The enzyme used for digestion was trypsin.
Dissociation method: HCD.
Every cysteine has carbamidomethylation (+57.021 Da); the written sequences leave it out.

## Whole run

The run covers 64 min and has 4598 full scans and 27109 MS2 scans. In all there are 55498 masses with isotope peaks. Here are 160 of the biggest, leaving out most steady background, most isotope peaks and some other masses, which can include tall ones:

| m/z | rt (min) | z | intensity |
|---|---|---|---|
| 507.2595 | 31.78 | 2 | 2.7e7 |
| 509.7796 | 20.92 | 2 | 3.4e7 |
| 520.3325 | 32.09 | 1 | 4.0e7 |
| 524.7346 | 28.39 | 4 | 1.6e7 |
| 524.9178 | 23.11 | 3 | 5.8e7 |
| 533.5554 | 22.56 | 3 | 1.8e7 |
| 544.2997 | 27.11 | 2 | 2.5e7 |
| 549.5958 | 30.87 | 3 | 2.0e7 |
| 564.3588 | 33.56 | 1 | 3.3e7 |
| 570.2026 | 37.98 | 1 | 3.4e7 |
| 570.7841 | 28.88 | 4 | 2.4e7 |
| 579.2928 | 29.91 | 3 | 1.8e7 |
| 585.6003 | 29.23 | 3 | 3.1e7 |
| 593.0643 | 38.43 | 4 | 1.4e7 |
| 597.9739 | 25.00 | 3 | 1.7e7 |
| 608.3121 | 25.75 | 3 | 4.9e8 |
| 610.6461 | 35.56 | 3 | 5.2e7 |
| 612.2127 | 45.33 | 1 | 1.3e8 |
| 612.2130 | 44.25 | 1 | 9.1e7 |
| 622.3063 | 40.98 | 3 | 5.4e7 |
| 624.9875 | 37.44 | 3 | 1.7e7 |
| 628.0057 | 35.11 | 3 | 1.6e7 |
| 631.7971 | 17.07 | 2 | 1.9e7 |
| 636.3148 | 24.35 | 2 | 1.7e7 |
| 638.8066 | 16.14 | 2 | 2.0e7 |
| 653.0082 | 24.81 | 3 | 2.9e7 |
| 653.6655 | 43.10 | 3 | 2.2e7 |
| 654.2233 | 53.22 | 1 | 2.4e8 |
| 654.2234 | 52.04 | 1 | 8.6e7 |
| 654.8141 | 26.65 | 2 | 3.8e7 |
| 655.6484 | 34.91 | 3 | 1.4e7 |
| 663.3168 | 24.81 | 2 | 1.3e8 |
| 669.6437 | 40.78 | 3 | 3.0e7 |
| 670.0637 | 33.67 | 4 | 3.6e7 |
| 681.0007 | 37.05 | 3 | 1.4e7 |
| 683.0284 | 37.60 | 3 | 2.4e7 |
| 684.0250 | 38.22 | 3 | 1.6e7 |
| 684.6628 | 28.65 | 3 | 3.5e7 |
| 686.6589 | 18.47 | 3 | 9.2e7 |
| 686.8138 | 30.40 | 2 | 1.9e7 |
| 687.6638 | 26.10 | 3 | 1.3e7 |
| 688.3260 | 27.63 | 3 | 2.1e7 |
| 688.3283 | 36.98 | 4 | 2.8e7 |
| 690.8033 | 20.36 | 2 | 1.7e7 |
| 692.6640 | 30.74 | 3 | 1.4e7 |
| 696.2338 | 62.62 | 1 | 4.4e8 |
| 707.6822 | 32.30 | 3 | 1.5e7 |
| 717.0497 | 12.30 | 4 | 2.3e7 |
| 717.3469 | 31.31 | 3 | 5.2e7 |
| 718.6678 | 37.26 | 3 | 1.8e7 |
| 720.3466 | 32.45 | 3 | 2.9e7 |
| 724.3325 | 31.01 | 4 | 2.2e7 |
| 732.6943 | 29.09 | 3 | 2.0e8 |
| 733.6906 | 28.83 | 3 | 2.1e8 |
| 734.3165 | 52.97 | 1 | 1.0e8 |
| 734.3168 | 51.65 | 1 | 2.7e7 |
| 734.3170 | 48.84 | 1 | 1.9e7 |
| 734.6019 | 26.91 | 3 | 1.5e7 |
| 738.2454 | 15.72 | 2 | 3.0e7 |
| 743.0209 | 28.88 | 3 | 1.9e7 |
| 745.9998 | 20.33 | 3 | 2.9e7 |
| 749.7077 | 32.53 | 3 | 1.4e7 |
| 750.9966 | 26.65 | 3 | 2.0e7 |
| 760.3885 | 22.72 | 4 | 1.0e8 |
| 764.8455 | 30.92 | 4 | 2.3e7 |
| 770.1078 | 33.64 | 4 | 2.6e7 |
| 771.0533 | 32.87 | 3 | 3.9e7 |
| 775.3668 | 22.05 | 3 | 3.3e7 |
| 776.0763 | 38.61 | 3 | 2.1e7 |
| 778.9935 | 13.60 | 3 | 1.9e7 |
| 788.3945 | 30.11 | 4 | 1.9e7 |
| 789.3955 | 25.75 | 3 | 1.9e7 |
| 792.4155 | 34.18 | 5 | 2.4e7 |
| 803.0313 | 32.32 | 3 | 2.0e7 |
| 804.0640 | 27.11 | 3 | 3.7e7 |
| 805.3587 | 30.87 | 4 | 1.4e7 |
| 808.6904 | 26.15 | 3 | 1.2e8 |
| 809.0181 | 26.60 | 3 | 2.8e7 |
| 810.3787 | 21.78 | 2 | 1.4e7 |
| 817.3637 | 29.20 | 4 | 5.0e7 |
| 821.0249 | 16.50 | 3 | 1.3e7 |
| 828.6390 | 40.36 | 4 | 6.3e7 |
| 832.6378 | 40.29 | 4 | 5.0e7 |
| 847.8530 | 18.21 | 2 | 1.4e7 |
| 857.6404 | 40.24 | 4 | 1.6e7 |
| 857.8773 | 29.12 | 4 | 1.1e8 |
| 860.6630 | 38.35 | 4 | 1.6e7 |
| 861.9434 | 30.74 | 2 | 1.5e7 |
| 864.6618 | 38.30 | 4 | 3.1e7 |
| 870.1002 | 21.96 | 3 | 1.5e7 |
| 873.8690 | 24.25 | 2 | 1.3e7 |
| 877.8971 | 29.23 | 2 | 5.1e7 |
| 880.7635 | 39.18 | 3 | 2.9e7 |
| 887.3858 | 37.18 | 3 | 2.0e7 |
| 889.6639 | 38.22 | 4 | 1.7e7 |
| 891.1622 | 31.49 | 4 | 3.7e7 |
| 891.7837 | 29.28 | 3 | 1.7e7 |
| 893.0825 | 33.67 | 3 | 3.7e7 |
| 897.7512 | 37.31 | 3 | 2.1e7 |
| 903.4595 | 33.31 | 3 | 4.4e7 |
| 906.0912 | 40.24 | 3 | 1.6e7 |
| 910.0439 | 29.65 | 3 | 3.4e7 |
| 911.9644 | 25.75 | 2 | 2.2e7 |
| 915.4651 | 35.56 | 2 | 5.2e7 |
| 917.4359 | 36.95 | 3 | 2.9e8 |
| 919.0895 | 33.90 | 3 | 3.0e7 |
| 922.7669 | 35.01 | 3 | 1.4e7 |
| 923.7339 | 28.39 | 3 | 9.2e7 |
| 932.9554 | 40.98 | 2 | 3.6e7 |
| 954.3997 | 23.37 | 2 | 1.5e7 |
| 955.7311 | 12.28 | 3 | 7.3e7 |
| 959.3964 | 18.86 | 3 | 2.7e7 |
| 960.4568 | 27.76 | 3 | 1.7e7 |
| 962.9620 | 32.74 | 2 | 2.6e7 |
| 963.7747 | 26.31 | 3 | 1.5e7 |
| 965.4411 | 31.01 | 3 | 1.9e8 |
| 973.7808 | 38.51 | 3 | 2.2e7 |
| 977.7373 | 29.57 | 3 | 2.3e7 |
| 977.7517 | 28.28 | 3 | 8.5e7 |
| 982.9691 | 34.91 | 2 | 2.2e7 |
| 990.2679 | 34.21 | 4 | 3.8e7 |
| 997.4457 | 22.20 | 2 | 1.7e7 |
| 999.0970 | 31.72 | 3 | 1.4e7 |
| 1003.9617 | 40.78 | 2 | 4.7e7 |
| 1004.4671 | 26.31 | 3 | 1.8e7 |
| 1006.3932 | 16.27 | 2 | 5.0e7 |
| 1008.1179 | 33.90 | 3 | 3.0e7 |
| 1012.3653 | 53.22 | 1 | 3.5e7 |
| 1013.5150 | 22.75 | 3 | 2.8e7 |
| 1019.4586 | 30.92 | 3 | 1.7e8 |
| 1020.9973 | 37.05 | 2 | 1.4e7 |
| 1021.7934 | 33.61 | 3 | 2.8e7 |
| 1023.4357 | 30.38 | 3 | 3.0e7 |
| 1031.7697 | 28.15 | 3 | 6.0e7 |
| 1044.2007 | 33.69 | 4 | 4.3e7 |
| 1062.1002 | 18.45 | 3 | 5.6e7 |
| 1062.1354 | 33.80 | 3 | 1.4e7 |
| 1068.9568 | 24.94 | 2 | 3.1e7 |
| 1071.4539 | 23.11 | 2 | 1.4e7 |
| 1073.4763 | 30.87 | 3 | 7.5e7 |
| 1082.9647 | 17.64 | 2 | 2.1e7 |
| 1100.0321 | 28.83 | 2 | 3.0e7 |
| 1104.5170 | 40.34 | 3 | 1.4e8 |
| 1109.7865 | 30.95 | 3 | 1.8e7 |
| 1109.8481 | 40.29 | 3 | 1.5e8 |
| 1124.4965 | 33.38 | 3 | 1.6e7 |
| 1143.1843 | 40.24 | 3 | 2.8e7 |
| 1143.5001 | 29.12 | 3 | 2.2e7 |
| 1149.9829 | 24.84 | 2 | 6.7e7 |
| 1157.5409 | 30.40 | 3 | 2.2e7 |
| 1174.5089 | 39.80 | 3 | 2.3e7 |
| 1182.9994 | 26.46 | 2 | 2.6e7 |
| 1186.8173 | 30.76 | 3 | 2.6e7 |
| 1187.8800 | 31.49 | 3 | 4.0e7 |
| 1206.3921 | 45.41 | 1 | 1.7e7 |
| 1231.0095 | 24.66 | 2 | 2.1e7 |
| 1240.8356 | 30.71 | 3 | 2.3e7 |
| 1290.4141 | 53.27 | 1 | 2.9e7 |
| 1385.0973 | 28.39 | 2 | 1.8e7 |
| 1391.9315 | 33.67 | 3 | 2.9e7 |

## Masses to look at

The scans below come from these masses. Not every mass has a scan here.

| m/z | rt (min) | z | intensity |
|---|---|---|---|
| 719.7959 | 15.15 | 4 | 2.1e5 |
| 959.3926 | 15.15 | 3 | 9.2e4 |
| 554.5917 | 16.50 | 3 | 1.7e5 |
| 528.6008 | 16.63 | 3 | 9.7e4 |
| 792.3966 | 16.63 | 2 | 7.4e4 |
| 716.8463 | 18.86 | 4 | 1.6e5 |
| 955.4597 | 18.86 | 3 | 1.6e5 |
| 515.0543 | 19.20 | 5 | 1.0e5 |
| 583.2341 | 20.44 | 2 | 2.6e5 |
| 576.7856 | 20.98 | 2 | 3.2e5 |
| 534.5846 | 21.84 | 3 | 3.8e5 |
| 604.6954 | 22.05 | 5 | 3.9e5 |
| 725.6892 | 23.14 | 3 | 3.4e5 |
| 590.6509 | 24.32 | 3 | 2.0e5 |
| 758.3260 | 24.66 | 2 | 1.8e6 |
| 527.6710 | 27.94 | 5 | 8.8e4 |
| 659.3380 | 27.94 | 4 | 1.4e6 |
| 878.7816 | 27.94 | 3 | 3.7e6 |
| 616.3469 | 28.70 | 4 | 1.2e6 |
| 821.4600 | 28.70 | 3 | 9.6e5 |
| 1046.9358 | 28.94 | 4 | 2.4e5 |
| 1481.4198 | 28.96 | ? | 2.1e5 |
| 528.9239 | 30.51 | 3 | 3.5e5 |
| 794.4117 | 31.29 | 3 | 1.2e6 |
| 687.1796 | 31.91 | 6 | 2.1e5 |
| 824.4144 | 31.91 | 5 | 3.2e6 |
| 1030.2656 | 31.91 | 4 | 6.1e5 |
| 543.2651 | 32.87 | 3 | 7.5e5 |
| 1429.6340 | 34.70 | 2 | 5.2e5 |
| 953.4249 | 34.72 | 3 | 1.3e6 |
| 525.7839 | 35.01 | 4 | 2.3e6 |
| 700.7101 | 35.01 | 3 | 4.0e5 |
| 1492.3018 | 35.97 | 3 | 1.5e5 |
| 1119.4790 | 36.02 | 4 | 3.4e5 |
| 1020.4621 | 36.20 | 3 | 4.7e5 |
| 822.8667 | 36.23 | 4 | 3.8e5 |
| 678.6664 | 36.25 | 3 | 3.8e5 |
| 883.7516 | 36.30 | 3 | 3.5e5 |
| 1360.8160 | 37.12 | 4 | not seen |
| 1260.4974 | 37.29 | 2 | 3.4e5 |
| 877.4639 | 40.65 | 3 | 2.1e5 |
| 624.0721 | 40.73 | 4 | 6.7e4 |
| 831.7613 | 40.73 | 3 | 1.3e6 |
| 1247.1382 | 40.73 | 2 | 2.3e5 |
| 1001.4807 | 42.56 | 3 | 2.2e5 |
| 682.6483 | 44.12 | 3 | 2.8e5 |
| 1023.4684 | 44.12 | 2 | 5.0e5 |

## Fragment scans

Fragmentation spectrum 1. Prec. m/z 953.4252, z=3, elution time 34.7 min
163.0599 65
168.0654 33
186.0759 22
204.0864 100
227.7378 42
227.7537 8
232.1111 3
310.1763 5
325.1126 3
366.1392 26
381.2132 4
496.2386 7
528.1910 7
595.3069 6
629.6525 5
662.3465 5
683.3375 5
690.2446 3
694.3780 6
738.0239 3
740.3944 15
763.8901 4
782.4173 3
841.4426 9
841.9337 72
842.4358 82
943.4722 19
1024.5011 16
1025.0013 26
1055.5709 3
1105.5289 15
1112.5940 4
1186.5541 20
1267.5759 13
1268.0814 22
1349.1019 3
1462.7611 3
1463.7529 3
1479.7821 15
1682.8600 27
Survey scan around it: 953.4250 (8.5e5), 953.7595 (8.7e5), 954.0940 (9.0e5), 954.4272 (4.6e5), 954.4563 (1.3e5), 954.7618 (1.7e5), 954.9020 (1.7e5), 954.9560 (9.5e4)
Fragment assignments:
168.0654: ox HexNAc-2H2O
186.0759: ox HexNAc-H2O
204.0864: ox HexNAc
310.1763: y2+
366.1392: ox HexHexNAc
381.2132: y3+
496.2386: y4+
528.1910: ox Hex2HexNAc
595.3069: y5+
662.3465: y12++
683.3375: Y3+++
694.3780: y6+
740.3944: Y0++
841.4426: y7+
841.9337: Y1++
842.4358: Y1++ M+1
943.4722: Y2++
1024.5011: Y3++
1025.0013: Y3++ M+1
1055.5709: y9+
1105.5289: Y4++
1112.5940: y10+
1186.5541: Y5++
1479.7821: Y0+
1682.8600: Y1+
Rank 1: VGPN[Glycan:HexNAc2Hex6]GTLFVVDAYK
Confidence in the match: probable, 90%

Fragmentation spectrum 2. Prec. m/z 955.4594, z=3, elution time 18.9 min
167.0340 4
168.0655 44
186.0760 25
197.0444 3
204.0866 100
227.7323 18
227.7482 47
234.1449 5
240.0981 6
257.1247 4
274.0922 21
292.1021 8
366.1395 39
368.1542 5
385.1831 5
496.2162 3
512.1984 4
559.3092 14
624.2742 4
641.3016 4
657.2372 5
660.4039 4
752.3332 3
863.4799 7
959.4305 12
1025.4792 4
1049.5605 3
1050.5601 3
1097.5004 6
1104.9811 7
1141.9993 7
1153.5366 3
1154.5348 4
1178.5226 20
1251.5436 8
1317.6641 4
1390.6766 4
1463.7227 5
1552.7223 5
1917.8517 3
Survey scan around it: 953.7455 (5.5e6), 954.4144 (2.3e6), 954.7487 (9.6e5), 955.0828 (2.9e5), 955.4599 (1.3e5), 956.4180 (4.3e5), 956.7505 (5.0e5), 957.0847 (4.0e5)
Fragment assignments:
234.1449: y2+
240.0981: b2-NH3+
257.1247: b2+
368.1542: b3-NH3+
385.1831: b3+
496.2162: b4-NH3+
559.3092: y5+
624.2742: b5-NH3+
641.3016: b5+
752.3332: b6-NH3+
1025.4792: b8+
1153.5366: b9+
1154.5348: b9+ M+1
Rank 1: QQQQQQQQQQQQQQQQQQPDLSK
Confidence in the match: probable, 90%

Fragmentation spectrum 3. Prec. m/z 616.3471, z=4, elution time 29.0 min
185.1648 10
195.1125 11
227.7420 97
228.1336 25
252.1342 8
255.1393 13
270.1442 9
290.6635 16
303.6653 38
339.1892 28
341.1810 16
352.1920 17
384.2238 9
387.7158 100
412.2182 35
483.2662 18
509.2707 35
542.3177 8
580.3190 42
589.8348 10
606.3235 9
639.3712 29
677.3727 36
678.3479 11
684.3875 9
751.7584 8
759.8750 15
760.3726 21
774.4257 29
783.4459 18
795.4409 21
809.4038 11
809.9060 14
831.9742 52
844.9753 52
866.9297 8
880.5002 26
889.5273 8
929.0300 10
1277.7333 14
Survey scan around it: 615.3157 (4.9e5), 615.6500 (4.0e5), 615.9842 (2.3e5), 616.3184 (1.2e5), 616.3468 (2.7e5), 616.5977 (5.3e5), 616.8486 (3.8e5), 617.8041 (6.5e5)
Fragment assignments:
195.1125: internal PP
252.1342: b3-H2O+
270.1442: b3+
290.6635: y5++
339.1892: y6++
341.1810: b4+
384.2238: a5+
387.7158: y7++
412.2182: b5+
483.2662: y4+
509.2707: b6+
580.3190: y5+
606.3235: b7+
677.3727: y6+
684.3875: y20+++
774.4257: y7+
783.4459: y15++
795.4409: b17++
831.9742: y16++
844.9753: b18++
880.5002: y17++
929.0300: y18++
Rank 1: APTAAPPPPPPSRPGVVVPPPPPNR
Confidence in the match: secure, 98%

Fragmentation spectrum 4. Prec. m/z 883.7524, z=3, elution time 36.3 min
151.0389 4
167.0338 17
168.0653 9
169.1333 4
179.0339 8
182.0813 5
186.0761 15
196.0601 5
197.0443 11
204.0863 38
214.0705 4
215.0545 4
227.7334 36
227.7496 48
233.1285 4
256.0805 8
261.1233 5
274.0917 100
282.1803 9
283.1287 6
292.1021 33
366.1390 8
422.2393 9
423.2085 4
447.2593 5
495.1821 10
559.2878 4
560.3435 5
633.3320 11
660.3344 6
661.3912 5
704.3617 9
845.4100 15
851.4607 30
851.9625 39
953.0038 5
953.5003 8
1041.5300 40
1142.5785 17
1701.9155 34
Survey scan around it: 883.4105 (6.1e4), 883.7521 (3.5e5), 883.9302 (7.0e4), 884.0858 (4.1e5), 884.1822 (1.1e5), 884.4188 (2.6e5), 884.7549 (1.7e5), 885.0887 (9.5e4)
Fragment assignments: no ion series assigned
Rank 1: no confident match

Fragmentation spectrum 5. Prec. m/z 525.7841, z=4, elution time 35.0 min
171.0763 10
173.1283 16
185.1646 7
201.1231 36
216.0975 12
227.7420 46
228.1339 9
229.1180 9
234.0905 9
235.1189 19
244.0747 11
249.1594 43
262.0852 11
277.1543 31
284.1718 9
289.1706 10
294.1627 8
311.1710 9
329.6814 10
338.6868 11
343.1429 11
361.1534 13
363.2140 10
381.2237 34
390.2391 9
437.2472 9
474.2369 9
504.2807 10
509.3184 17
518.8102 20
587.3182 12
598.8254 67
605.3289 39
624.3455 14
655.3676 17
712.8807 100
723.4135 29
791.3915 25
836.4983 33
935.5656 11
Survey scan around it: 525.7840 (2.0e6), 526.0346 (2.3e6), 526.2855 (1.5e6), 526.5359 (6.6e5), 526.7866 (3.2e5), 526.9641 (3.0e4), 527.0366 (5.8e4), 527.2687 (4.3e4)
Fragment assignments:
173.1283: internal TV-CO
201.1231: internal TV
216.0975: internal NT
228.1339: internal IN
229.1180: internal DI
234.0905: internal CT-CO
235.1189: internal PH
244.0747: internal CT-H2O
249.1594: a2+
262.0852: internal CT
277.1543: b2+
284.1718: y2+
343.1429: internal CTV-H2O
361.1534: internal CTV
363.2140: y3-H2O+
381.2237: y3+
390.2391: b3+
437.2472: y11+++
474.2369: internal ICTV
504.2807: b4+
509.3184: y4+
518.8102: y9++
587.3182: b5-H2O+
598.8254: y10++
605.3289: b5+
624.3455: y5+
655.3676: y11++
712.8807: y12++
723.4135: y6+
791.3915: b7+
836.4983: y7+
935.5656: y8+
Rank 1: YIINTADICTVIVDKPHK
Confidence in the match: secure, 99%

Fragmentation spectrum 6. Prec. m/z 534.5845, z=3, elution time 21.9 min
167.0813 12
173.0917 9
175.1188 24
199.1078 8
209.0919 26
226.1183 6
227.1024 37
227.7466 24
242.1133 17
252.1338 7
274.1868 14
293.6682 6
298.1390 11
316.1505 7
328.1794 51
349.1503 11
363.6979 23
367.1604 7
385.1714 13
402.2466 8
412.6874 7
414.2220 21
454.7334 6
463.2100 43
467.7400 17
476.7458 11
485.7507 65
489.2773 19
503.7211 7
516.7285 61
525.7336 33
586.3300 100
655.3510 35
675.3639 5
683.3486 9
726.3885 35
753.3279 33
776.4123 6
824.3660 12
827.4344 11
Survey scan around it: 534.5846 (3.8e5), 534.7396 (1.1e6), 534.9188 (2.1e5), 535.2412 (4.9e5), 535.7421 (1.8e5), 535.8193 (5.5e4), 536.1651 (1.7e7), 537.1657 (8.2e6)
Fragment assignments:
675.3639: y6+
776.4123: y7+
Rank 1: GGGGPGGEQETQELASK
Confidence in the match: uncertain, 60%

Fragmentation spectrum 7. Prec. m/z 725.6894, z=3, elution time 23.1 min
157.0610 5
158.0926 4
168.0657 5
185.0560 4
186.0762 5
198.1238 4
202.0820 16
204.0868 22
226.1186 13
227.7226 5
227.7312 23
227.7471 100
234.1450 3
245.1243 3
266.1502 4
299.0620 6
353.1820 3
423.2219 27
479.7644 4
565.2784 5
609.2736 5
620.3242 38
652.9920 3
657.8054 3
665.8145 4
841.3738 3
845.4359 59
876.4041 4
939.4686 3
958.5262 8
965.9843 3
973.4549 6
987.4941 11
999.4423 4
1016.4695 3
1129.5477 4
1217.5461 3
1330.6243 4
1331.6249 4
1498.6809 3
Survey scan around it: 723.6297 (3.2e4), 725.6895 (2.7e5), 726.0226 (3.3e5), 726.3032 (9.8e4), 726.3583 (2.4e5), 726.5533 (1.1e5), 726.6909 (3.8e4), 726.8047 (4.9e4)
Fragment assignments:
423.2219: y7++
479.7644: y8++
609.2736: b11++
665.8145: b12++
845.4359: y7+
958.5262: y8+
1217.5461: b11+
1330.6243: b12+
1331.6249: b12+ M+1
Rank 1: RSSSMSYVDGFIGTWPKEK
Confidence in the match: outside chance, 35%
Lower-ranked matches: SNPPASTSSGSSRLPQPSTTSK selected as M+1 (outside chance, 20%)
Another sequence also explains some of the peaks.

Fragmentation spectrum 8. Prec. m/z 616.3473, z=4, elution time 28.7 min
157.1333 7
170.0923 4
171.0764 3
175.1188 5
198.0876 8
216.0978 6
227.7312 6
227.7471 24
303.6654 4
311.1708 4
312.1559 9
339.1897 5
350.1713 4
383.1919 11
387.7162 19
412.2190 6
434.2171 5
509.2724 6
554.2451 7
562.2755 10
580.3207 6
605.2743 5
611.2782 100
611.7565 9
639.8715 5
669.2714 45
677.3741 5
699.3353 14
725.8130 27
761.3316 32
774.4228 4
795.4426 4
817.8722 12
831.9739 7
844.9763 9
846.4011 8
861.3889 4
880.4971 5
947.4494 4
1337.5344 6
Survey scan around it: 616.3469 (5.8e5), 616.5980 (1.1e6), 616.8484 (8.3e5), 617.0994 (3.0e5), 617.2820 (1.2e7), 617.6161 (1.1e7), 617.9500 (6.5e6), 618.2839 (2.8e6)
The same precursor as scan 3 and at about the same time. The peaks in common include that scan's b18++, y5+, y6+, y6++, y7+, y7++, y16++ and y17++.
Fragment assignments:
175.1188: y1+
339.1897: y6++
387.7162: y7++
412.2190: b5+
509.2724: b6+
580.3207: y5+
677.3741: y6+
774.4228: y7+
795.4426: b17++
831.9739: y16++
844.9763: b18++
880.4971: y17++
Rank 1: APTAAPPPPPPSRPGVVVPPPPPNR
Confidence in the match: probable, 90%

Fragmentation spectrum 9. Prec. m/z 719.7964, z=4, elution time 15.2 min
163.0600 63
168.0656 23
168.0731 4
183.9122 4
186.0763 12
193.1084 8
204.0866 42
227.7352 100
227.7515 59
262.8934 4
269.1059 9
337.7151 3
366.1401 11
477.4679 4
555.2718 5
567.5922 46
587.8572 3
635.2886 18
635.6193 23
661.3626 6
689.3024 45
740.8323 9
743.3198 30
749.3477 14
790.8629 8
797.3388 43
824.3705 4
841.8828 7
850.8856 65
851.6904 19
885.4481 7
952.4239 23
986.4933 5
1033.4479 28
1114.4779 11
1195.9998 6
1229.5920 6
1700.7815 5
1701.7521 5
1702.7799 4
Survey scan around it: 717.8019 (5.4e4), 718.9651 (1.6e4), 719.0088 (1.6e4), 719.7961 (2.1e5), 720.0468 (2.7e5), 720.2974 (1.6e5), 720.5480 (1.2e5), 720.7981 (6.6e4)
Fragment assignments:
168.0656: ox HexNAc-2H2O
186.0763: ox HexNAc-H2O
204.0866: ox HexNAc
269.1059: b2+
366.1401: ox HexHexNAc
567.5922: Y1+++
635.2886: Y2+++
635.6193: Y2+++ M+1
661.3626: y6+
689.3024: Y3+++
743.3198: Y4+++
749.3477: Y0++
797.3388: Y5+++
850.8856: Y1++
885.4481: y8+
952.4239: Y2++
986.4933: y9+
1033.4479: Y3++
1114.4779: Y4++
1229.5920: y11+
1700.7815: Y1+
Rank 1: HMN[Glycan:HexNAc2Hex6]ETSHTQGSLR
Confidence in the match: probable, 90%

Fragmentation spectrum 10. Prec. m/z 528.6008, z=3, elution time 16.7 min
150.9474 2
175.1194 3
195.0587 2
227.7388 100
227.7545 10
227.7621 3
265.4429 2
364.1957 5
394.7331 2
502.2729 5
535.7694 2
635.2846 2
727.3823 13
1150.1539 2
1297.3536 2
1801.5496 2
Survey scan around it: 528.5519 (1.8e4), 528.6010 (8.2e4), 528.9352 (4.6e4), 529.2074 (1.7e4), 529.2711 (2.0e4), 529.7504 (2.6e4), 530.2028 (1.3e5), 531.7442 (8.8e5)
Fragment assignments:
175.1194: y1+
364.1957: y6++
502.2729: y4+
535.7694: y9++
727.3823: y6+
Rank 1: AAQSGVSQQPQAQQR
Confidence in the match: probable, 90%

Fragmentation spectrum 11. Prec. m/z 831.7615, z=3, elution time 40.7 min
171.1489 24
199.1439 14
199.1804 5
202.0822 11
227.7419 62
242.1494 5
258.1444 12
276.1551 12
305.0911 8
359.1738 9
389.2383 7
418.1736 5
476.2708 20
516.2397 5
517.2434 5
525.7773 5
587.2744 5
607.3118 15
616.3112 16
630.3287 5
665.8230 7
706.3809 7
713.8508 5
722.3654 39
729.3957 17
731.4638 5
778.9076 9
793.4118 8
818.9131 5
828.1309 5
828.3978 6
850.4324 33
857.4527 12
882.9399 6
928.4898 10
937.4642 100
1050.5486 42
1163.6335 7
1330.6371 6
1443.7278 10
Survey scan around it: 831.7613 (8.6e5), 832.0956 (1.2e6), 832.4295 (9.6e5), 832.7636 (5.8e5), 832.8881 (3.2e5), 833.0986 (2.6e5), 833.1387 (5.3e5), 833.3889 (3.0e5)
Fragment assignments:
171.1489: a2+
199.1439: b2+
202.0822: internal SN
242.1494: internal LQ
258.1444: y2-H2O+
276.1551: y2+
305.0911: internal CSG
359.1738: b3+
389.2383: y3+
418.1736: internal CSGL
476.2708: y4+
525.7773: y10++
607.3118: y5+
616.3112: b6+
706.3809: y6+
729.3957: b7+
793.4118: y7+
818.9131: y16++
850.4324: y8+
857.4527: b8+
882.9399: y17++
928.4898: b9+
937.4642: y9+
1050.5486: y10+
1163.6335: y11+
1330.6371: b13+
1443.7278: b14+
Rank 1: VVCSGLLQASNSNLISGSVMSIEK
Confidence in the match: secure, 99%

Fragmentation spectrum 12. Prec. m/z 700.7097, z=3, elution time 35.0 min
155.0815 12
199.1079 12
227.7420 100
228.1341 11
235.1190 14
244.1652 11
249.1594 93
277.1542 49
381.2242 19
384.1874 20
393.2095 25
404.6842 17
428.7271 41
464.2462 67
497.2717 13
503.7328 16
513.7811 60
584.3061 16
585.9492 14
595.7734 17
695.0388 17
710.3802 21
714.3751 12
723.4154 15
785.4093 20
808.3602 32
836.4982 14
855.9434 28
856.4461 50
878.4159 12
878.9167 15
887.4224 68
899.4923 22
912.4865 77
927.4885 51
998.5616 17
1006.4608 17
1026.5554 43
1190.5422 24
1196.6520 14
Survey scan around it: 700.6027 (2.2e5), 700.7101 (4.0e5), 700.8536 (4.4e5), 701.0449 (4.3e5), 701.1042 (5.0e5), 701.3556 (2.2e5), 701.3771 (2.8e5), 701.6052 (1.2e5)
Same neutral mass as scan 5, at another charge and at about the same time. Shared peaks include that scan's b2+, y3+, y6+ and y7+.
Fragment assignments:
249.1594: a2+
277.1542: b2+
381.2242: y3+
695.0388: parent-NH3+++
723.4154: y6+
836.4982: y7+
855.9434: y15++
856.4461: y15++ M+1
912.4865: y16++
1196.6520: y10+
Rank 1: YIINTADICTVIVDKPHK
Confidence in the match: probable, 90%

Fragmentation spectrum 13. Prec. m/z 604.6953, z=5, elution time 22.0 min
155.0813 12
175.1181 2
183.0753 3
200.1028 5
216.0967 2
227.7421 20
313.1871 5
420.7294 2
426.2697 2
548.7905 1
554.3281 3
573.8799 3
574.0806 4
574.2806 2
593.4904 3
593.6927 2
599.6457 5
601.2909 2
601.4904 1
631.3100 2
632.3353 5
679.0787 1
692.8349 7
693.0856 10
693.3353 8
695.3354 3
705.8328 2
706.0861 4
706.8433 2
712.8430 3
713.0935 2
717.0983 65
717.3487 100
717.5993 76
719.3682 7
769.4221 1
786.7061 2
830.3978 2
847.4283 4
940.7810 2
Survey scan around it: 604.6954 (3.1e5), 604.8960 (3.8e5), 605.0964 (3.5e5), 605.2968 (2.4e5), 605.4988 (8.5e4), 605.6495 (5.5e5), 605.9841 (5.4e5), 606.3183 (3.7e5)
Fragment assignments: no ion series assigned
Rank 1: not identified

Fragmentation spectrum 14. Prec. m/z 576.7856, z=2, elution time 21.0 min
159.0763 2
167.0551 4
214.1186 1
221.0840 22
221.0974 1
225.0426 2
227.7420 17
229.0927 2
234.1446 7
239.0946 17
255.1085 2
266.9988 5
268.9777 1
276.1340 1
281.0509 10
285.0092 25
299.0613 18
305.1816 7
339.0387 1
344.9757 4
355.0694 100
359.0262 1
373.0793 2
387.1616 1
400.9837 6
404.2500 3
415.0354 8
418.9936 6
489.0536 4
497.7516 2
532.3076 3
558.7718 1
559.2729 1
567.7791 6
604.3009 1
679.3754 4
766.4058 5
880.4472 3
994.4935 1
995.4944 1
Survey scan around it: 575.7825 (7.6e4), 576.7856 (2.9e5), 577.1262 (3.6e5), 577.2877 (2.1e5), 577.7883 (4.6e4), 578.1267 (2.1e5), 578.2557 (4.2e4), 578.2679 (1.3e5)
Fragment assignments:
159.0763: b2+
234.1446: y2+
255.1085: b3-H2O+
305.1816: y3+
387.1616: b4+
404.2500: y4+
497.7516: y9++
532.3076: y5+
567.7791: parent-H2O++
679.3754: y6+
766.4058: y7+
880.4472: y8+
994.4935: y9+
995.4944: y9+ M+1
Rank 1: GTNNSFQVASK
Confidence in the match: secure, 99%

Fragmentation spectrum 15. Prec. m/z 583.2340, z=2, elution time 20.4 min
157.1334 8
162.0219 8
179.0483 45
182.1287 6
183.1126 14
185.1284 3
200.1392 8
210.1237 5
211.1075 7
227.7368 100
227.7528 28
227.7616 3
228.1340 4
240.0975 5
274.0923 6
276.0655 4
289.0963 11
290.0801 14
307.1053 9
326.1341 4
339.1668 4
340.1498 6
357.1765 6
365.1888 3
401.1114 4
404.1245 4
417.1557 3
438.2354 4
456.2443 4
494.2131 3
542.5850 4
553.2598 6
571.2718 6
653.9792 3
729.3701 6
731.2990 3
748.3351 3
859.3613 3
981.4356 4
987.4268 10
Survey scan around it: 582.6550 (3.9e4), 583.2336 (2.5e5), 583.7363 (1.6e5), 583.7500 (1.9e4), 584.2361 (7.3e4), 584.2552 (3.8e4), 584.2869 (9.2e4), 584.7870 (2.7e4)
Fragment assignments:
179.0483: y1+
200.1392: a2+
210.1237: b2-H2O+
211.1075: b2-NH3+
228.1340: b2+
289.0963: y2-H2O+
290.0801: y2-NH3+
307.1053: y2+
339.1668: b3-H2O+
340.1498: b3-NH3+
357.1765: b3+
404.1245: internal DCQ
417.1557: y3-H2O+
438.2354: b4-H2O+
456.2443: b4+
553.2598: b5-H2O+
571.2718: b5+
731.2990: b6+
859.3613: b7+
987.4268: b8+
Rank 1: QVEVDCQQC
Confidence in the match: secure, 99%

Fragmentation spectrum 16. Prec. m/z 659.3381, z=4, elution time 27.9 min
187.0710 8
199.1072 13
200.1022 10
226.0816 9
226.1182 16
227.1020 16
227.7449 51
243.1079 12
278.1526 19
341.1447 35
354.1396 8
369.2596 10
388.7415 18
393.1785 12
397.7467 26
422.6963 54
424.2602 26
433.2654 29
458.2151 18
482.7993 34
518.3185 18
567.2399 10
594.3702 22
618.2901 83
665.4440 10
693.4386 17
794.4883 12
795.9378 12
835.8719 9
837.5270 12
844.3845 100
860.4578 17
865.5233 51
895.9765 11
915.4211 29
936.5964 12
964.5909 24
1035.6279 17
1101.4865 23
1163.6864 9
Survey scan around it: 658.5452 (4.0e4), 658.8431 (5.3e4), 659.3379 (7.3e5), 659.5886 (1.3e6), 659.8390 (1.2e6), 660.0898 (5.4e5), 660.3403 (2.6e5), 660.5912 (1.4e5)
Fragment assignments:
187.0710: internal GE
199.1072: internal PE-CO
200.1022: internal AQ
226.1182: internal PQ
227.1020: internal PE
243.1079: internal QN
278.1526: y2+
341.1447: internal PQD
369.2596: b3+
388.7415: b7-H2O++
393.1785: y3+
397.7467: b7++
422.6963: y7++
424.2602: b8-H2O++
433.2654: b8++
458.2151: y8++
482.7993: b9++
518.3185: b10++
567.2399: internal PEPQD
594.3702: b5+
618.2901: y5+
665.4440: a6+
693.4386: b6+
794.4883: b7+
795.9378: b15++
835.8719: y15++
837.5270: a8+
844.3845: y7+
860.4578: b16++
865.5233: b8+
895.9765: b17++
915.4211: y8+
936.5964: a9+
964.5909: b9+
1035.6279: b10+
1101.4865: y10+
1163.6864: b11+
Rank 1: VLRPQVTAVAQQNQGEAPEPQDMK
Confidence in the match: secure, 99%

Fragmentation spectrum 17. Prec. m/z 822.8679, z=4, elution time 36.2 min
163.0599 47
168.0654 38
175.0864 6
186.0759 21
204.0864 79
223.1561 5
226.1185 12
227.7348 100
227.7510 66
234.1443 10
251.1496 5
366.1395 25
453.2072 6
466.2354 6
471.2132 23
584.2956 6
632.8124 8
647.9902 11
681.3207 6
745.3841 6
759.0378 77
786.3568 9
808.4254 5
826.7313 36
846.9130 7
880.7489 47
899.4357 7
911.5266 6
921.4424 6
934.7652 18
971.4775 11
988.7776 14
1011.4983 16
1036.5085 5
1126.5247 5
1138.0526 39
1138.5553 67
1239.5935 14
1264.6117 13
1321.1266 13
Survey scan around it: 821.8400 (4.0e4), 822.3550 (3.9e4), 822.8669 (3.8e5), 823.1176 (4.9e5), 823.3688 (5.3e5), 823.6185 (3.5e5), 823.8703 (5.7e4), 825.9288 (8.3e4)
Fragment assignments:
168.0654: ox HexNAc-2H2O
186.0759: ox HexNAc-H2O
204.0864: ox HexNAc
223.1561: internal HI-CO
234.1443: y2+
251.1496: internal HI
366.1395: ox HexHexNAc
453.2072: b3-H2O+
471.2132: b3+
584.2956: b4+
632.8124: b10++
759.0378: Y1+++
786.3568: b6+
808.4254: y7+
826.7313: Y2+++
880.7489: Y3+++
899.4357: b7+
934.7652: Y4+++
988.7776: Y5+++
1036.5085: b8+
1138.0526: Y1++
1138.5553: Y1++ M+1
1239.5935: Y2++
1264.6117: b10+
Rank 1: FWHISDLHLDPN[Glycan:HexNAc2Hex5]YTVSK
Confidence in the match: probable, 90%

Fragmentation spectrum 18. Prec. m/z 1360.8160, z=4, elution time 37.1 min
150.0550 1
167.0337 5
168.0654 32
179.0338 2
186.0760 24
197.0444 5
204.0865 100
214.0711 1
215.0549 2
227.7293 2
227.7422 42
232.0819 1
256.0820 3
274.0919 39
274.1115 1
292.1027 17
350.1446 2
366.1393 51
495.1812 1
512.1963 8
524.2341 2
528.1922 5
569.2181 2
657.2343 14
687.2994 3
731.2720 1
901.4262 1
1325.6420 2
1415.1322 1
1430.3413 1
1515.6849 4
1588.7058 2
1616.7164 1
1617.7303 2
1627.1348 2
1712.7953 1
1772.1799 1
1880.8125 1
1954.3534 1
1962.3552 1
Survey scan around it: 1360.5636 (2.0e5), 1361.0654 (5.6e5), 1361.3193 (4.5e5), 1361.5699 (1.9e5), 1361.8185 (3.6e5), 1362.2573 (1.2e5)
Fragment assignments:
168.0654: ox HexNAc-2H2O
186.0760: ox HexNAc-H2O
204.0865: ox HexNAc
274.0919: ox NeuAc-H2O
292.1027: ox NeuAc
366.1393: ox HexHexNAc
512.1963: ox HexHexNAcFuc
524.2341: y4+
528.1922: ox Hex2HexNAc
657.2343: ox HexHexNAcNeuAc
687.2994: y5+
901.4262: y7+
1325.6420: y11+
1515.6849: Y1++
1588.7058: Y1+Fuc++
1712.7953: y14+
Rank 1: VDQNDNTSLQWSNPAQQTLYFDDK plus an N-glycan near 2612 Da; its composition is open, taking the precursor as the M+1 isotope peak
Confidence in the match: probable, 90%

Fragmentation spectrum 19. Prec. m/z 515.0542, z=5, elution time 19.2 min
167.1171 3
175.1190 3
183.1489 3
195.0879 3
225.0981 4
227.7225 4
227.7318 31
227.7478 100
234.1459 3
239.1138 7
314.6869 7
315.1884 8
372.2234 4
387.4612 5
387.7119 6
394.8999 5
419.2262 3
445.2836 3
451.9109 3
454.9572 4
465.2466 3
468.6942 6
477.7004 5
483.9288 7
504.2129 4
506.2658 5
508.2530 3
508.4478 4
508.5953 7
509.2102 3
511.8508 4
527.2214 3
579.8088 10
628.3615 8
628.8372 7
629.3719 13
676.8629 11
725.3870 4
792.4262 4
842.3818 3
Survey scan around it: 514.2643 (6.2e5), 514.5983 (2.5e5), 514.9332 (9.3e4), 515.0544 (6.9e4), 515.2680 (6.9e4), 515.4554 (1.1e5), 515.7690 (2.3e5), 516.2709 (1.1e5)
Fragment assignments:
175.1190: y1+
225.0981: b2+
419.2262: y11+++
468.6942: b10-H2O++
477.7004: b10++
483.9288: y13+++
504.2129: b11-H2O++
509.2102: b6-H2O+
527.2214: b6+
579.8088: y10++
676.8629: y12++
725.3870: y13++
Rank 1: SHSGASPDNTAPPPPPPRPQPSHSR
Confidence in the match: probable, 90%

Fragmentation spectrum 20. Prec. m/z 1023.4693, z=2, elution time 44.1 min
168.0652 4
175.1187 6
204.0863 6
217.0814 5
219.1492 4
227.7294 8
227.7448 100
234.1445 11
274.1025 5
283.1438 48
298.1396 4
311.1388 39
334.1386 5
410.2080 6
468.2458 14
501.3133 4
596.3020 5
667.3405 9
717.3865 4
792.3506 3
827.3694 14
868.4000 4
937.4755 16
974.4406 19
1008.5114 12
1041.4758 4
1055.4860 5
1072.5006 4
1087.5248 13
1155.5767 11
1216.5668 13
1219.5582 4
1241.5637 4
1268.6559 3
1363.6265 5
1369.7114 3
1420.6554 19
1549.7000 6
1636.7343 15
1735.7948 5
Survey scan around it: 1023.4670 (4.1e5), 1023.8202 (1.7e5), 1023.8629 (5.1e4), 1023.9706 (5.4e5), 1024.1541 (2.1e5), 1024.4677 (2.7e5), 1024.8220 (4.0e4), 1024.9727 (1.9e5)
Fragment assignments:
217.0814: internal SE
234.1445: y2+
274.1025: internal SEG
283.1438: a2+
311.1388: b2+
334.1386: internal EGF
410.2080: b3+
468.2458: y4+
596.3020: y5+
667.3405: y6+
827.3694: y7+
868.4000: y15++
974.4406: y8+
1072.5006: b9+
1087.5248: y9+
1216.5668: y10+
1219.5582: b10+
1363.6265: y11+
1420.6554: y12+
1549.7000: y13+
1636.7343: y14+
1735.7948: y15+
Rank 1: YFVSEGFELFCAQSFSK
Confidence in the match: secure, 99%
Probable second peptide in the scan: AEPPQCTSLAWSADGQTLFAGYTDNLVR (3+, m/z 1023.49): y1+ 175.1187, b3+ 298.1396, y4+ 501.3133, y6+ 717.3865, y8+ 937.4755, y9+ 1008.5114, b10+ 1055.4860, y10+ 1155.5767, b11+ 1241.5637, y11+ 1268.6559, y12+ 1369.7114

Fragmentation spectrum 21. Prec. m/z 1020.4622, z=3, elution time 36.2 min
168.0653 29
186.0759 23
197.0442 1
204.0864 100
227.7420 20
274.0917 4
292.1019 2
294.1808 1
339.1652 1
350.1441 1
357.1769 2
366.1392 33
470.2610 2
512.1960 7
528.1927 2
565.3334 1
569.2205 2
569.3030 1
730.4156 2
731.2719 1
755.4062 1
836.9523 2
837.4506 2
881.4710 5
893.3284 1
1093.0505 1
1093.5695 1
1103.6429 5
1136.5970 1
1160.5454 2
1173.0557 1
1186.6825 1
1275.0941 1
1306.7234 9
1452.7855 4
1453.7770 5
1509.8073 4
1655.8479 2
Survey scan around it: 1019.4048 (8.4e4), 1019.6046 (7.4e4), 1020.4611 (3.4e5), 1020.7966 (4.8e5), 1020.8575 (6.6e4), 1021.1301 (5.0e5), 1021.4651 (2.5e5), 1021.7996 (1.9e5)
Fragment assignments:
168.0653: ox HexNAc-2H2O
186.0759: ox HexNAc-H2O
204.0864: ox HexNAc
339.1652: b3-H2O+
357.1769: b3+
366.1392: ox HexHexNAc
470.2610: b4+
512.1960: ox HexHexNAcFuc
528.1927: ox Hex2HexNAc
565.3334: b5-H2O+
730.4156: b6+
755.4062: Y2++
1103.6429: Y0+
1306.7234: Y1+
1452.7855: Y1+Fuc+
1453.7770: Y1+Fuc+ M+1
1509.8073: Y2+
1655.8479: Y2+Fuc+
Rank 1: ELNILFLNK, glycosylated (about 1956 Da of glycan, composition uncertain)
Confidence in the match: probable, 90%

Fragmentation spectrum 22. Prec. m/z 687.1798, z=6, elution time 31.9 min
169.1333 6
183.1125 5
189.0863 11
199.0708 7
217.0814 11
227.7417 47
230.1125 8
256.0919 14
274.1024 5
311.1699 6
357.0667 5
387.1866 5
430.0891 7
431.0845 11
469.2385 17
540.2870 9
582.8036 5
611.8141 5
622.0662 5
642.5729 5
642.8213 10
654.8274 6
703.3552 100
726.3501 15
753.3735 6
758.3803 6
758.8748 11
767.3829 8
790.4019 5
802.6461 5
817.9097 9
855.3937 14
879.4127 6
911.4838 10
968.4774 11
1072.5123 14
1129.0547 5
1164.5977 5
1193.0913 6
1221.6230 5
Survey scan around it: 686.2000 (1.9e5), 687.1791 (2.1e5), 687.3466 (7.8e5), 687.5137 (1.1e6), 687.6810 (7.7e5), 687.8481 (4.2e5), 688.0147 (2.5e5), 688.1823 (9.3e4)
Fragment assignments:
189.0863: a2+
199.0708: b2-H2O+
217.0814: b2+
230.1125: internal TQ
256.0919: b3-H2O+
274.1024: b3+
387.1866: b4+
469.2385: y13+++
540.2870: y4+
582.8036: y10++
654.8274: y12++
703.3552: y13++
726.3501: y6+
758.3803: y14-H2O++
758.8748: y14-NH3++
767.3829: y14++
817.9097: y15++
855.3937: y7+
911.4838: b9+
968.4774: y8+
1072.5123: b22++
1129.0547: b23++
1164.5977: y10+
1193.0913: b24++
1221.6230: y11+
Rank 1: DTGLGEKPLPADATEQGHPSAAIQVTQPSGPVLEGEHVER
Confidence in the match: probable, 90%

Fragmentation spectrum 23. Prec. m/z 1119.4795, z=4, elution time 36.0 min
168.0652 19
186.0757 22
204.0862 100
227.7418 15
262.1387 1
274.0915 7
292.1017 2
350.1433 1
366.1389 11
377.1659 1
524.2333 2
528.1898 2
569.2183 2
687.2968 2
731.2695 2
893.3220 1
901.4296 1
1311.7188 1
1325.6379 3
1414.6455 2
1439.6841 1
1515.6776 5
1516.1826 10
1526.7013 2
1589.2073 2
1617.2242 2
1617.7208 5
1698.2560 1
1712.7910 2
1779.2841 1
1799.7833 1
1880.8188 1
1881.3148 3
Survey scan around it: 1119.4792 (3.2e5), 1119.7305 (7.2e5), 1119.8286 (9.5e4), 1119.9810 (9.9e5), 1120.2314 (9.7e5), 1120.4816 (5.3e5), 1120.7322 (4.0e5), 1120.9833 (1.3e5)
Fragment assignments:
168.0652: ox HexNAc-2H2O
186.0757: ox HexNAc-H2O
204.0862: ox HexNAc
262.1387: y2+
366.1389: ox HexHexNAc
377.1659: y3+
524.2333: y4+
528.1898: ox Hex2HexNAc
687.2968: y5+
901.4296: y7+
1325.6379: y11+
1439.6841: y12+
1515.6776: Y1++
1516.1826: Y1++ M+1
1526.7013: y13+
1617.2242: Y2++
1617.7208: Y2++ M+1
1698.2560: Y3++
1712.7910: y14+
1779.2841: Y4++
Rank 1: VDQNDNTSLQWSNPAQQTLYFDDK carrying about 1648 Da of N-glycan of unsettled composition
Confidence in the match: probable, 90%

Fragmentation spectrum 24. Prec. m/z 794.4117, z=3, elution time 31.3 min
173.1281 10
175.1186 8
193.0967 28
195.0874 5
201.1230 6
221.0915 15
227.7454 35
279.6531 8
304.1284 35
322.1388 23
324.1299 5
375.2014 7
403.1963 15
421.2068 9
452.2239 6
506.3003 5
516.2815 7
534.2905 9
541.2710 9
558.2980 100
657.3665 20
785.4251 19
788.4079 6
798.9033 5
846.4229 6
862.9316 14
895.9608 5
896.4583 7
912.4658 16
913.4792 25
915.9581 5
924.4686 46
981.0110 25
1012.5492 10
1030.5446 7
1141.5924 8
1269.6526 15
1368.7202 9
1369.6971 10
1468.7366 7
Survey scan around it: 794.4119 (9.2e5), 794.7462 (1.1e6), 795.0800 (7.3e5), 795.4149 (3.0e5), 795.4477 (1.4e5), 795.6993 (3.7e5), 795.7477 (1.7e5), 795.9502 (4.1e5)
Fragment assignments: no ion series assigned
Rank 1: unassigned

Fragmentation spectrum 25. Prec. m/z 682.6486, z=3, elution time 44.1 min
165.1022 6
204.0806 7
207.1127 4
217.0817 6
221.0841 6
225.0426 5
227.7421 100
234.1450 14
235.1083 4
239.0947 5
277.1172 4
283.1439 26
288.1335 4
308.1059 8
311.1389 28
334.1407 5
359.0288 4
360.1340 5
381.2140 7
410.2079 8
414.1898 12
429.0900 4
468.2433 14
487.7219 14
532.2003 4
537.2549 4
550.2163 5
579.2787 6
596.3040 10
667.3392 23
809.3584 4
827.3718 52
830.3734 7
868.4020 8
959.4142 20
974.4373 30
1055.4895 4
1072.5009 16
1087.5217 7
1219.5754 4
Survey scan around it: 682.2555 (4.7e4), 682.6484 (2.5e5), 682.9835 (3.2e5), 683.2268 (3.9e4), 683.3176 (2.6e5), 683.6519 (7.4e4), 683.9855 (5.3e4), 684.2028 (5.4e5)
Same neutral mass as scan 20, in a different charge state and at about the same time. Recurring here: that scan's y2+, y4+, y5+, y6+, y7+, y8+, y9+ and y15++.
Fragment assignments:
207.1127: internal SF-CO
217.0817: internal SE
234.1450: y2+
235.1083: internal SF
277.1172: internal FE
283.1439: a2+
308.1059: internal FC
311.1389: b2+
334.1407: internal EGF
360.1340: internal CAQ
381.2140: y3+
410.2079: b3+
414.1898: y7++
468.2433: y4+
487.7219: y8++
579.2787: y5-NH3+
596.3040: y5+
667.3392: y6+
809.3584: y7-H2O+
827.3718: y7+
830.3734: b7+
868.4020: y15++
959.4142: b8+
974.4373: y8+
1072.5009: b9+
1087.5217: y9+
1219.5754: b10+
Rank 1: YFVSEGFELFCAQSFSK
Confidence in the match: secure, 99%

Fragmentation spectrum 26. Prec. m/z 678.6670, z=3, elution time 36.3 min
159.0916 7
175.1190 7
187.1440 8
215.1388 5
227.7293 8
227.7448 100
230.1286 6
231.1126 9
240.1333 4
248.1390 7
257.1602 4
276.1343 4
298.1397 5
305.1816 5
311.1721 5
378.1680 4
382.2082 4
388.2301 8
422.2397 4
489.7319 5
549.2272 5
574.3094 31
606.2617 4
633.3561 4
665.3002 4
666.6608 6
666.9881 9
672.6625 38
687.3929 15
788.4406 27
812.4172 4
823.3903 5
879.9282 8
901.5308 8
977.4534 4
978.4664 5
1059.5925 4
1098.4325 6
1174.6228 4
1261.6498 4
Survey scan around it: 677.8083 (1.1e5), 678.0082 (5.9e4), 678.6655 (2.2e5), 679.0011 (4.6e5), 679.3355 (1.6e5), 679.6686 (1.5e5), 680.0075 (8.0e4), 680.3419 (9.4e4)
Fragment assignments:
159.0916: Imm-W
175.1190: y1+
187.1440: internal TL-CO
215.1388: internal TL
248.1390: a2+
257.1602: y2-NH3+
276.1343: b2+
378.1680: b6-H2O++
388.2301: y3+
574.3094: y4+
665.3002: b12-H2O++
672.6625: parent-H2O+++
687.3929: y5+
788.4406: y6+
823.3903: y14++
879.9282: y15++
901.5308: y7+
1059.5925: y9+
1174.6228: y10+
1261.6498: y11+
Rank 1: QFICSHSDGTLTIWNVR
Confidence in the match: secure, 99%

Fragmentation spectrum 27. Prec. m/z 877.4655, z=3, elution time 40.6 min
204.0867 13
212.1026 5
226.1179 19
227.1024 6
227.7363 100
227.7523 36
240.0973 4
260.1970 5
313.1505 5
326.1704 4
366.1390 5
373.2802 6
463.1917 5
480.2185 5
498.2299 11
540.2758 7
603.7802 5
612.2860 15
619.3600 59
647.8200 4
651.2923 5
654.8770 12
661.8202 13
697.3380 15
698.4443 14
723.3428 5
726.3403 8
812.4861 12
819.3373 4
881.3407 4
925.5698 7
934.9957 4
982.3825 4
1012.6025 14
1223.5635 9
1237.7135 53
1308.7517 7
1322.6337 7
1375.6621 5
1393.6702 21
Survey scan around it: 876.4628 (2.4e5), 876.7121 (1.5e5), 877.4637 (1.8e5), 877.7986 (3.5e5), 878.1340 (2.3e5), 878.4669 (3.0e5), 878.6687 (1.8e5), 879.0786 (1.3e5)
Fragment assignments:
212.1026: internal NP
226.1179: internal PQ
227.1024: internal PE
240.0973: b2-NH3+
260.1970: y2+
313.1505: internal SPQ
326.1704: internal PEV
373.2802: y3+
480.2185: b5-H2O+
498.2299: b5+
540.2758: internal PQSLN
619.3600: y11++
654.8770: y12++
698.4443: y6+
723.3428: b7+
812.4861: y7+
925.5698: y8+
1012.6025: y9+
1223.5635: b12+
1237.7135: y11+
1308.7517: y12+
1322.6337: b13+
1375.6621: b14-H2O+
1393.6702: b14+
Rank 1: QQGPSPQGSQLDVAPQSLNPEVLLK
Confidence in the match: probable, 90%

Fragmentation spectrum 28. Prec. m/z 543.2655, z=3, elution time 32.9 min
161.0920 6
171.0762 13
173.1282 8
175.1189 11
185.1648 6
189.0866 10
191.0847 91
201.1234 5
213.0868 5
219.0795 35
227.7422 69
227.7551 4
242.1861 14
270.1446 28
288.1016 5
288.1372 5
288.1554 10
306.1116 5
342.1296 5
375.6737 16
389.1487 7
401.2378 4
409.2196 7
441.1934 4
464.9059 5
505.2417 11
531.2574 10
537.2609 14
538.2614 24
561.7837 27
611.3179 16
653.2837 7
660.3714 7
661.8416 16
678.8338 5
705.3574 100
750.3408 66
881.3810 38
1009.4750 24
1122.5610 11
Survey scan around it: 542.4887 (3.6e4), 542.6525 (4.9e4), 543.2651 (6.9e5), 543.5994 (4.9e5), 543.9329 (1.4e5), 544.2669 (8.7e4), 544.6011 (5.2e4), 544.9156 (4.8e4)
Fragment assignments:
161.0920: internal ST-CO
171.0762: internal ST-H2O
173.1282: internal TV-CO
175.1189: y1+
189.0866: internal ST
191.0847: a2+
201.1234: internal TV
213.0868: internal PD
219.0795: b2+
242.1861: internal IK
270.1446: internal STV-H2O
288.1016: b3-H2O+
288.1554: internal STV
306.1116: b3+
342.1296: internal PDE
375.6737: y6++
389.1487: b4-H2O+
401.2378: internal STVI
409.2196: y3+
441.1934: y7++
505.2417: y8++
537.2609: parent-H2O+++
538.2614: y4+
561.7837: y9++
611.3179: y10++
653.2837: y5+
661.8416: y11++
705.3574: y12++
750.3408: y6+
881.3810: y7+
1009.4750: y8+
1122.5610: y9+
Rank 1: SMSTVIKMPDESFR
Confidence in the match: secure, 99%

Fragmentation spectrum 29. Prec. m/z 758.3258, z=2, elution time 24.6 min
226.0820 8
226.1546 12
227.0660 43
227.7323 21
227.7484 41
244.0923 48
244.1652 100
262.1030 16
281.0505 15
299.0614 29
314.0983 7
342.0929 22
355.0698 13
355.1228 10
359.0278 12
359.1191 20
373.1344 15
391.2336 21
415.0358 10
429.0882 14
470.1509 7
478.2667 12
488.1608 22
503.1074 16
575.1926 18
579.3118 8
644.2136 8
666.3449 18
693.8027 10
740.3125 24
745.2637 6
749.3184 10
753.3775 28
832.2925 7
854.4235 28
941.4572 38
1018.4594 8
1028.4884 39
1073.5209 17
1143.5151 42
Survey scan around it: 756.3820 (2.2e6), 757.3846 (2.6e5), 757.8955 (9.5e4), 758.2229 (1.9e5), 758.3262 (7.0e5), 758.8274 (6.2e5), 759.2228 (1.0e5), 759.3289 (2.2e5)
Fragment assignments:
226.1546: y2-H2O+
227.0660: b2-H2O+
244.0923: internal DQ
244.1652: y2+
355.1228: b3-H2O+
359.1191: internal DQD
373.1344: b3+
391.2336: y3+
470.1509: b4-H2O+
478.2667: y4+
488.1608: b4+
575.1926: b5+
579.3118: y5+
644.2136: b6-H2O+
666.3449: y6+
693.8027: y13++
745.2637: b7-H2O+
749.3184: parent-H2O++
753.3775: y7+
832.2925: b8-H2O+
854.4235: y8+
941.4572: y9+
1028.4884: y10+
1143.5151: y11+
Rank 1: [Acetyl]-SDQDSSTSSTSFPK
Confidence in the match: secure, 99%

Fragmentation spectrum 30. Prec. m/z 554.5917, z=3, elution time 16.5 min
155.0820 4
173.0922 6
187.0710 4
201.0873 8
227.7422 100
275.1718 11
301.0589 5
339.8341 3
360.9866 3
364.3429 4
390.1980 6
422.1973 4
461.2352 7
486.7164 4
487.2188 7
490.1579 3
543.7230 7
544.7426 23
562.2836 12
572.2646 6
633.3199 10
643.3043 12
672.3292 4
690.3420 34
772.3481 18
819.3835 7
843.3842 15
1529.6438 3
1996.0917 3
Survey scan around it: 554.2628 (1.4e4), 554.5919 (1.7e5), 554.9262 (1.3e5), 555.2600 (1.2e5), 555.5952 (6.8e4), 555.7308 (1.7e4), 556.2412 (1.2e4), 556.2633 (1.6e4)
Fragment assignments:
155.0820: internal AT-H2O
173.0922: internal AT
187.0710: internal GE
201.0873: internal EA
275.1718: y3+
390.1980: y4+
422.1973: b9++
461.2352: y5+
486.7164: b10++
562.2836: y6+
572.2646: b6+
633.3199: y7+
643.3043: b7+
672.3292: y8-H2O+
690.3420: y8+
772.3481: b8+
819.3835: y9+
843.3842: b9+
Rank 1: KEAGEGAEAEGATADGAK
Confidence in the match: secure, 99%

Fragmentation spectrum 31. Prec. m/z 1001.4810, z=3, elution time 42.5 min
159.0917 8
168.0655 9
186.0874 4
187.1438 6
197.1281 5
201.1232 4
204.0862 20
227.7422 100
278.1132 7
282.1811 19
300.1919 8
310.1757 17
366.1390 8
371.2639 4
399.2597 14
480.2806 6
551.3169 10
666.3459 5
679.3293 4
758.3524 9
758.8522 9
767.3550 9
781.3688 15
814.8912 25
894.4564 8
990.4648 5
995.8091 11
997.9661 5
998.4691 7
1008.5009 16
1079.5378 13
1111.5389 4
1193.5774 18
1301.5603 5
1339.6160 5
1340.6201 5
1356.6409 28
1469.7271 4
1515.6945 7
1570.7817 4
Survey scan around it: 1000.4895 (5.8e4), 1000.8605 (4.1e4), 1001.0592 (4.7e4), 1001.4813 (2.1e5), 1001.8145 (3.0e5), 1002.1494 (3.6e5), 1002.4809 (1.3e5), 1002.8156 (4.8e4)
Fragment assignments:
159.0917: Imm-W
186.0874: internal NA
201.1232: b2+
278.1132: internal YN
282.1811: b3-H2O+
300.1919: b3+
310.1757: y2+
371.2639: a4+
399.2597: b4+
480.2806: y4+
551.3169: y5+
666.3459: y6+
781.3688: y7+
894.4564: y8+
995.8091: parent-NH3+++
1008.5009: y9+
1079.5378: y10+
1193.5774: y11+
1301.5603: b12-H2O+
1339.6160: y12-NH3+
1340.6201: y12-NH3+ M+1
1356.6409: y12+
1469.7271: y13+
1515.6945: b14-H2O+
1570.7817: y14+
Rank 1: ISVVWNDDDSSTLTIYNANIDDAGIYK
Confidence in the match: secure, 99%

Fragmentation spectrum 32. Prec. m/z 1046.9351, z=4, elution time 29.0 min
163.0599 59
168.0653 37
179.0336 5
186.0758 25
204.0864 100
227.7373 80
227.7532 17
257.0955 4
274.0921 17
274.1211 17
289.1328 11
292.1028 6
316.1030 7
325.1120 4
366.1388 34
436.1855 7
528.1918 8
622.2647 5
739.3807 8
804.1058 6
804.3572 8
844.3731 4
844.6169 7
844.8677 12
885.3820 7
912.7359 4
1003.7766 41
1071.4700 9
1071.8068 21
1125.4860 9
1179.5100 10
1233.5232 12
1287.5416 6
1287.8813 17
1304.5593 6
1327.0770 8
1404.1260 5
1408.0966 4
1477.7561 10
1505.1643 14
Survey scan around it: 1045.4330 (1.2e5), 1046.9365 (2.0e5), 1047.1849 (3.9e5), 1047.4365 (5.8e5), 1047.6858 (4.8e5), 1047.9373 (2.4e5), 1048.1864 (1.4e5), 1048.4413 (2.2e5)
Fragment assignments: no ion series assigned
Rank 1: unknown

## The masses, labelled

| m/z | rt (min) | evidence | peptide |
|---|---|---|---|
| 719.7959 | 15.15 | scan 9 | HMN[Glycan:HexNAc2Hex6]ETSHTQGSLR |
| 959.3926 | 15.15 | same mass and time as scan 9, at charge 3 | HMN[Glycan:HexNAc2Hex6]ETSHTQGSLR |
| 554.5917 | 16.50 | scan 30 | KEAGEGAEAEGATADGAK |
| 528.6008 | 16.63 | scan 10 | AAQSGVSQQPQAQQR |
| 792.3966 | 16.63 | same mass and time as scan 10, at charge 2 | AAQSGVSQQPQAQQR |
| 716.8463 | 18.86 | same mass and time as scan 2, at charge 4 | QQQQQQQQQQQQQQQQQQPDLSK |
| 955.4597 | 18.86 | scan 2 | QQQQQQQQQQQQQQQQQQPDLSK |
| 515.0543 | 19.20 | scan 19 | SHSGASPDNTAPPPPPPRPQPSHSR |
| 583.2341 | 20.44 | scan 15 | QVEVDCQQC |
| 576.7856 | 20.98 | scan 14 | GTNNSFQVASK |
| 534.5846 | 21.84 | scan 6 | GGGGPGGEQETQELASK (uncertain) |
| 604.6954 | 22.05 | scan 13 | no label |
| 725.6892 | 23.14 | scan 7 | RSSSMSYVDGFIGTWPKEK (only a guess) |
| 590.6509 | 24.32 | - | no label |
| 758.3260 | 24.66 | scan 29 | [Acetyl]-SDQDSSTSSTSFPK |
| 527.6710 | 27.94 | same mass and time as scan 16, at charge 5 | VLRPQVTAVAQQNQGEAPEPQDMK |
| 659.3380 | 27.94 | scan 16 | VLRPQVTAVAQQNQGEAPEPQDMK |
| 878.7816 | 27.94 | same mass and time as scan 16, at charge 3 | VLRPQVTAVAQQNQGEAPEPQDMK |
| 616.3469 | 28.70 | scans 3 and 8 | APTAAPPPPPPSRPGVVVPPPPPNR |
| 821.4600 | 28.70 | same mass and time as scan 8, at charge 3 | APTAAPPPPPPSRPGVVVPPPPPNR |
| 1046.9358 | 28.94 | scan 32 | no label |
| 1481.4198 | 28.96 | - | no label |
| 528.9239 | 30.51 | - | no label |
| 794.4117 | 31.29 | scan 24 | no label |
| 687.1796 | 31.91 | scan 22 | DTGLGEKPLPADATEQGHPSAAIQVTQPSGPVLEGEHVER |
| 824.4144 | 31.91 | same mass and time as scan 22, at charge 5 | DTGLGEKPLPADATEQGHPSAAIQVTQPSGPVLEGEHVER |
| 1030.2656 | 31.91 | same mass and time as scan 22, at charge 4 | DTGLGEKPLPADATEQGHPSAAIQVTQPSGPVLEGEHVER |
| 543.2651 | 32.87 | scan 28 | SMSTVIKMPDESFR |
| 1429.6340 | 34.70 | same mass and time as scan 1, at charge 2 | VGPN[Glycan:HexNAc2Hex6]GTLFVVDAYK |
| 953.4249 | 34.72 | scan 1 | VGPN[Glycan:HexNAc2Hex6]GTLFVVDAYK |
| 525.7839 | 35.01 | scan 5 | YIINTADICTVIVDKPHK |
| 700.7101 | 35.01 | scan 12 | YIINTADICTVIVDKPHK |
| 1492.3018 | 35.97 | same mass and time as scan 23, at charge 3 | VDQNDNTSLQWSNPAQQTLYFDDK with an N-glycan of about 1648 Da, composition not settled |
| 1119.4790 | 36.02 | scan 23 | VDQNDNTSLQWSNPAQQTLYFDDK with an N-glycan of about 1648 Da, composition not settled |
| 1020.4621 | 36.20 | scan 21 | ELNILFLNK with an N-glycan of about 1956 Da, composition not settled |
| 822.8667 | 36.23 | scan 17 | FWHISDLHLDPN[Glycan:HexNAc2Hex5]YTVSK |
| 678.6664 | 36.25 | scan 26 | QFICSHSDGTLTIWNVR |
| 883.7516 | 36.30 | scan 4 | no label |
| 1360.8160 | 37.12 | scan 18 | VDQNDNTSLQWSNPAQQTLYFDDK plus an N-glycan near 2612 Da; its composition is open, taking the precursor as the M+1 isotope peak |
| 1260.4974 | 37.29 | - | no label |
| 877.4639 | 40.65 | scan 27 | QQGPSPQGSQLDVAPQSLNPEVLLK |
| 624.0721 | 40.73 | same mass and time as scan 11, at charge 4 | VVCSGLLQASNSNLISGSVMSIEK |
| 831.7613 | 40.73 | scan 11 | VVCSGLLQASNSNLISGSVMSIEK |
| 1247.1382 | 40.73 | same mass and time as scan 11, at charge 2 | VVCSGLLQASNSNLISGSVMSIEK |
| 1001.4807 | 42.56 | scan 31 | ISVVWNDDDSSTLTIYNANIDDAGIYK |
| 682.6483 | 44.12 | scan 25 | YFVSEGFELFCAQSFSK |
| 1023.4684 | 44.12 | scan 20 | YFVSEGFELFCAQSFSK |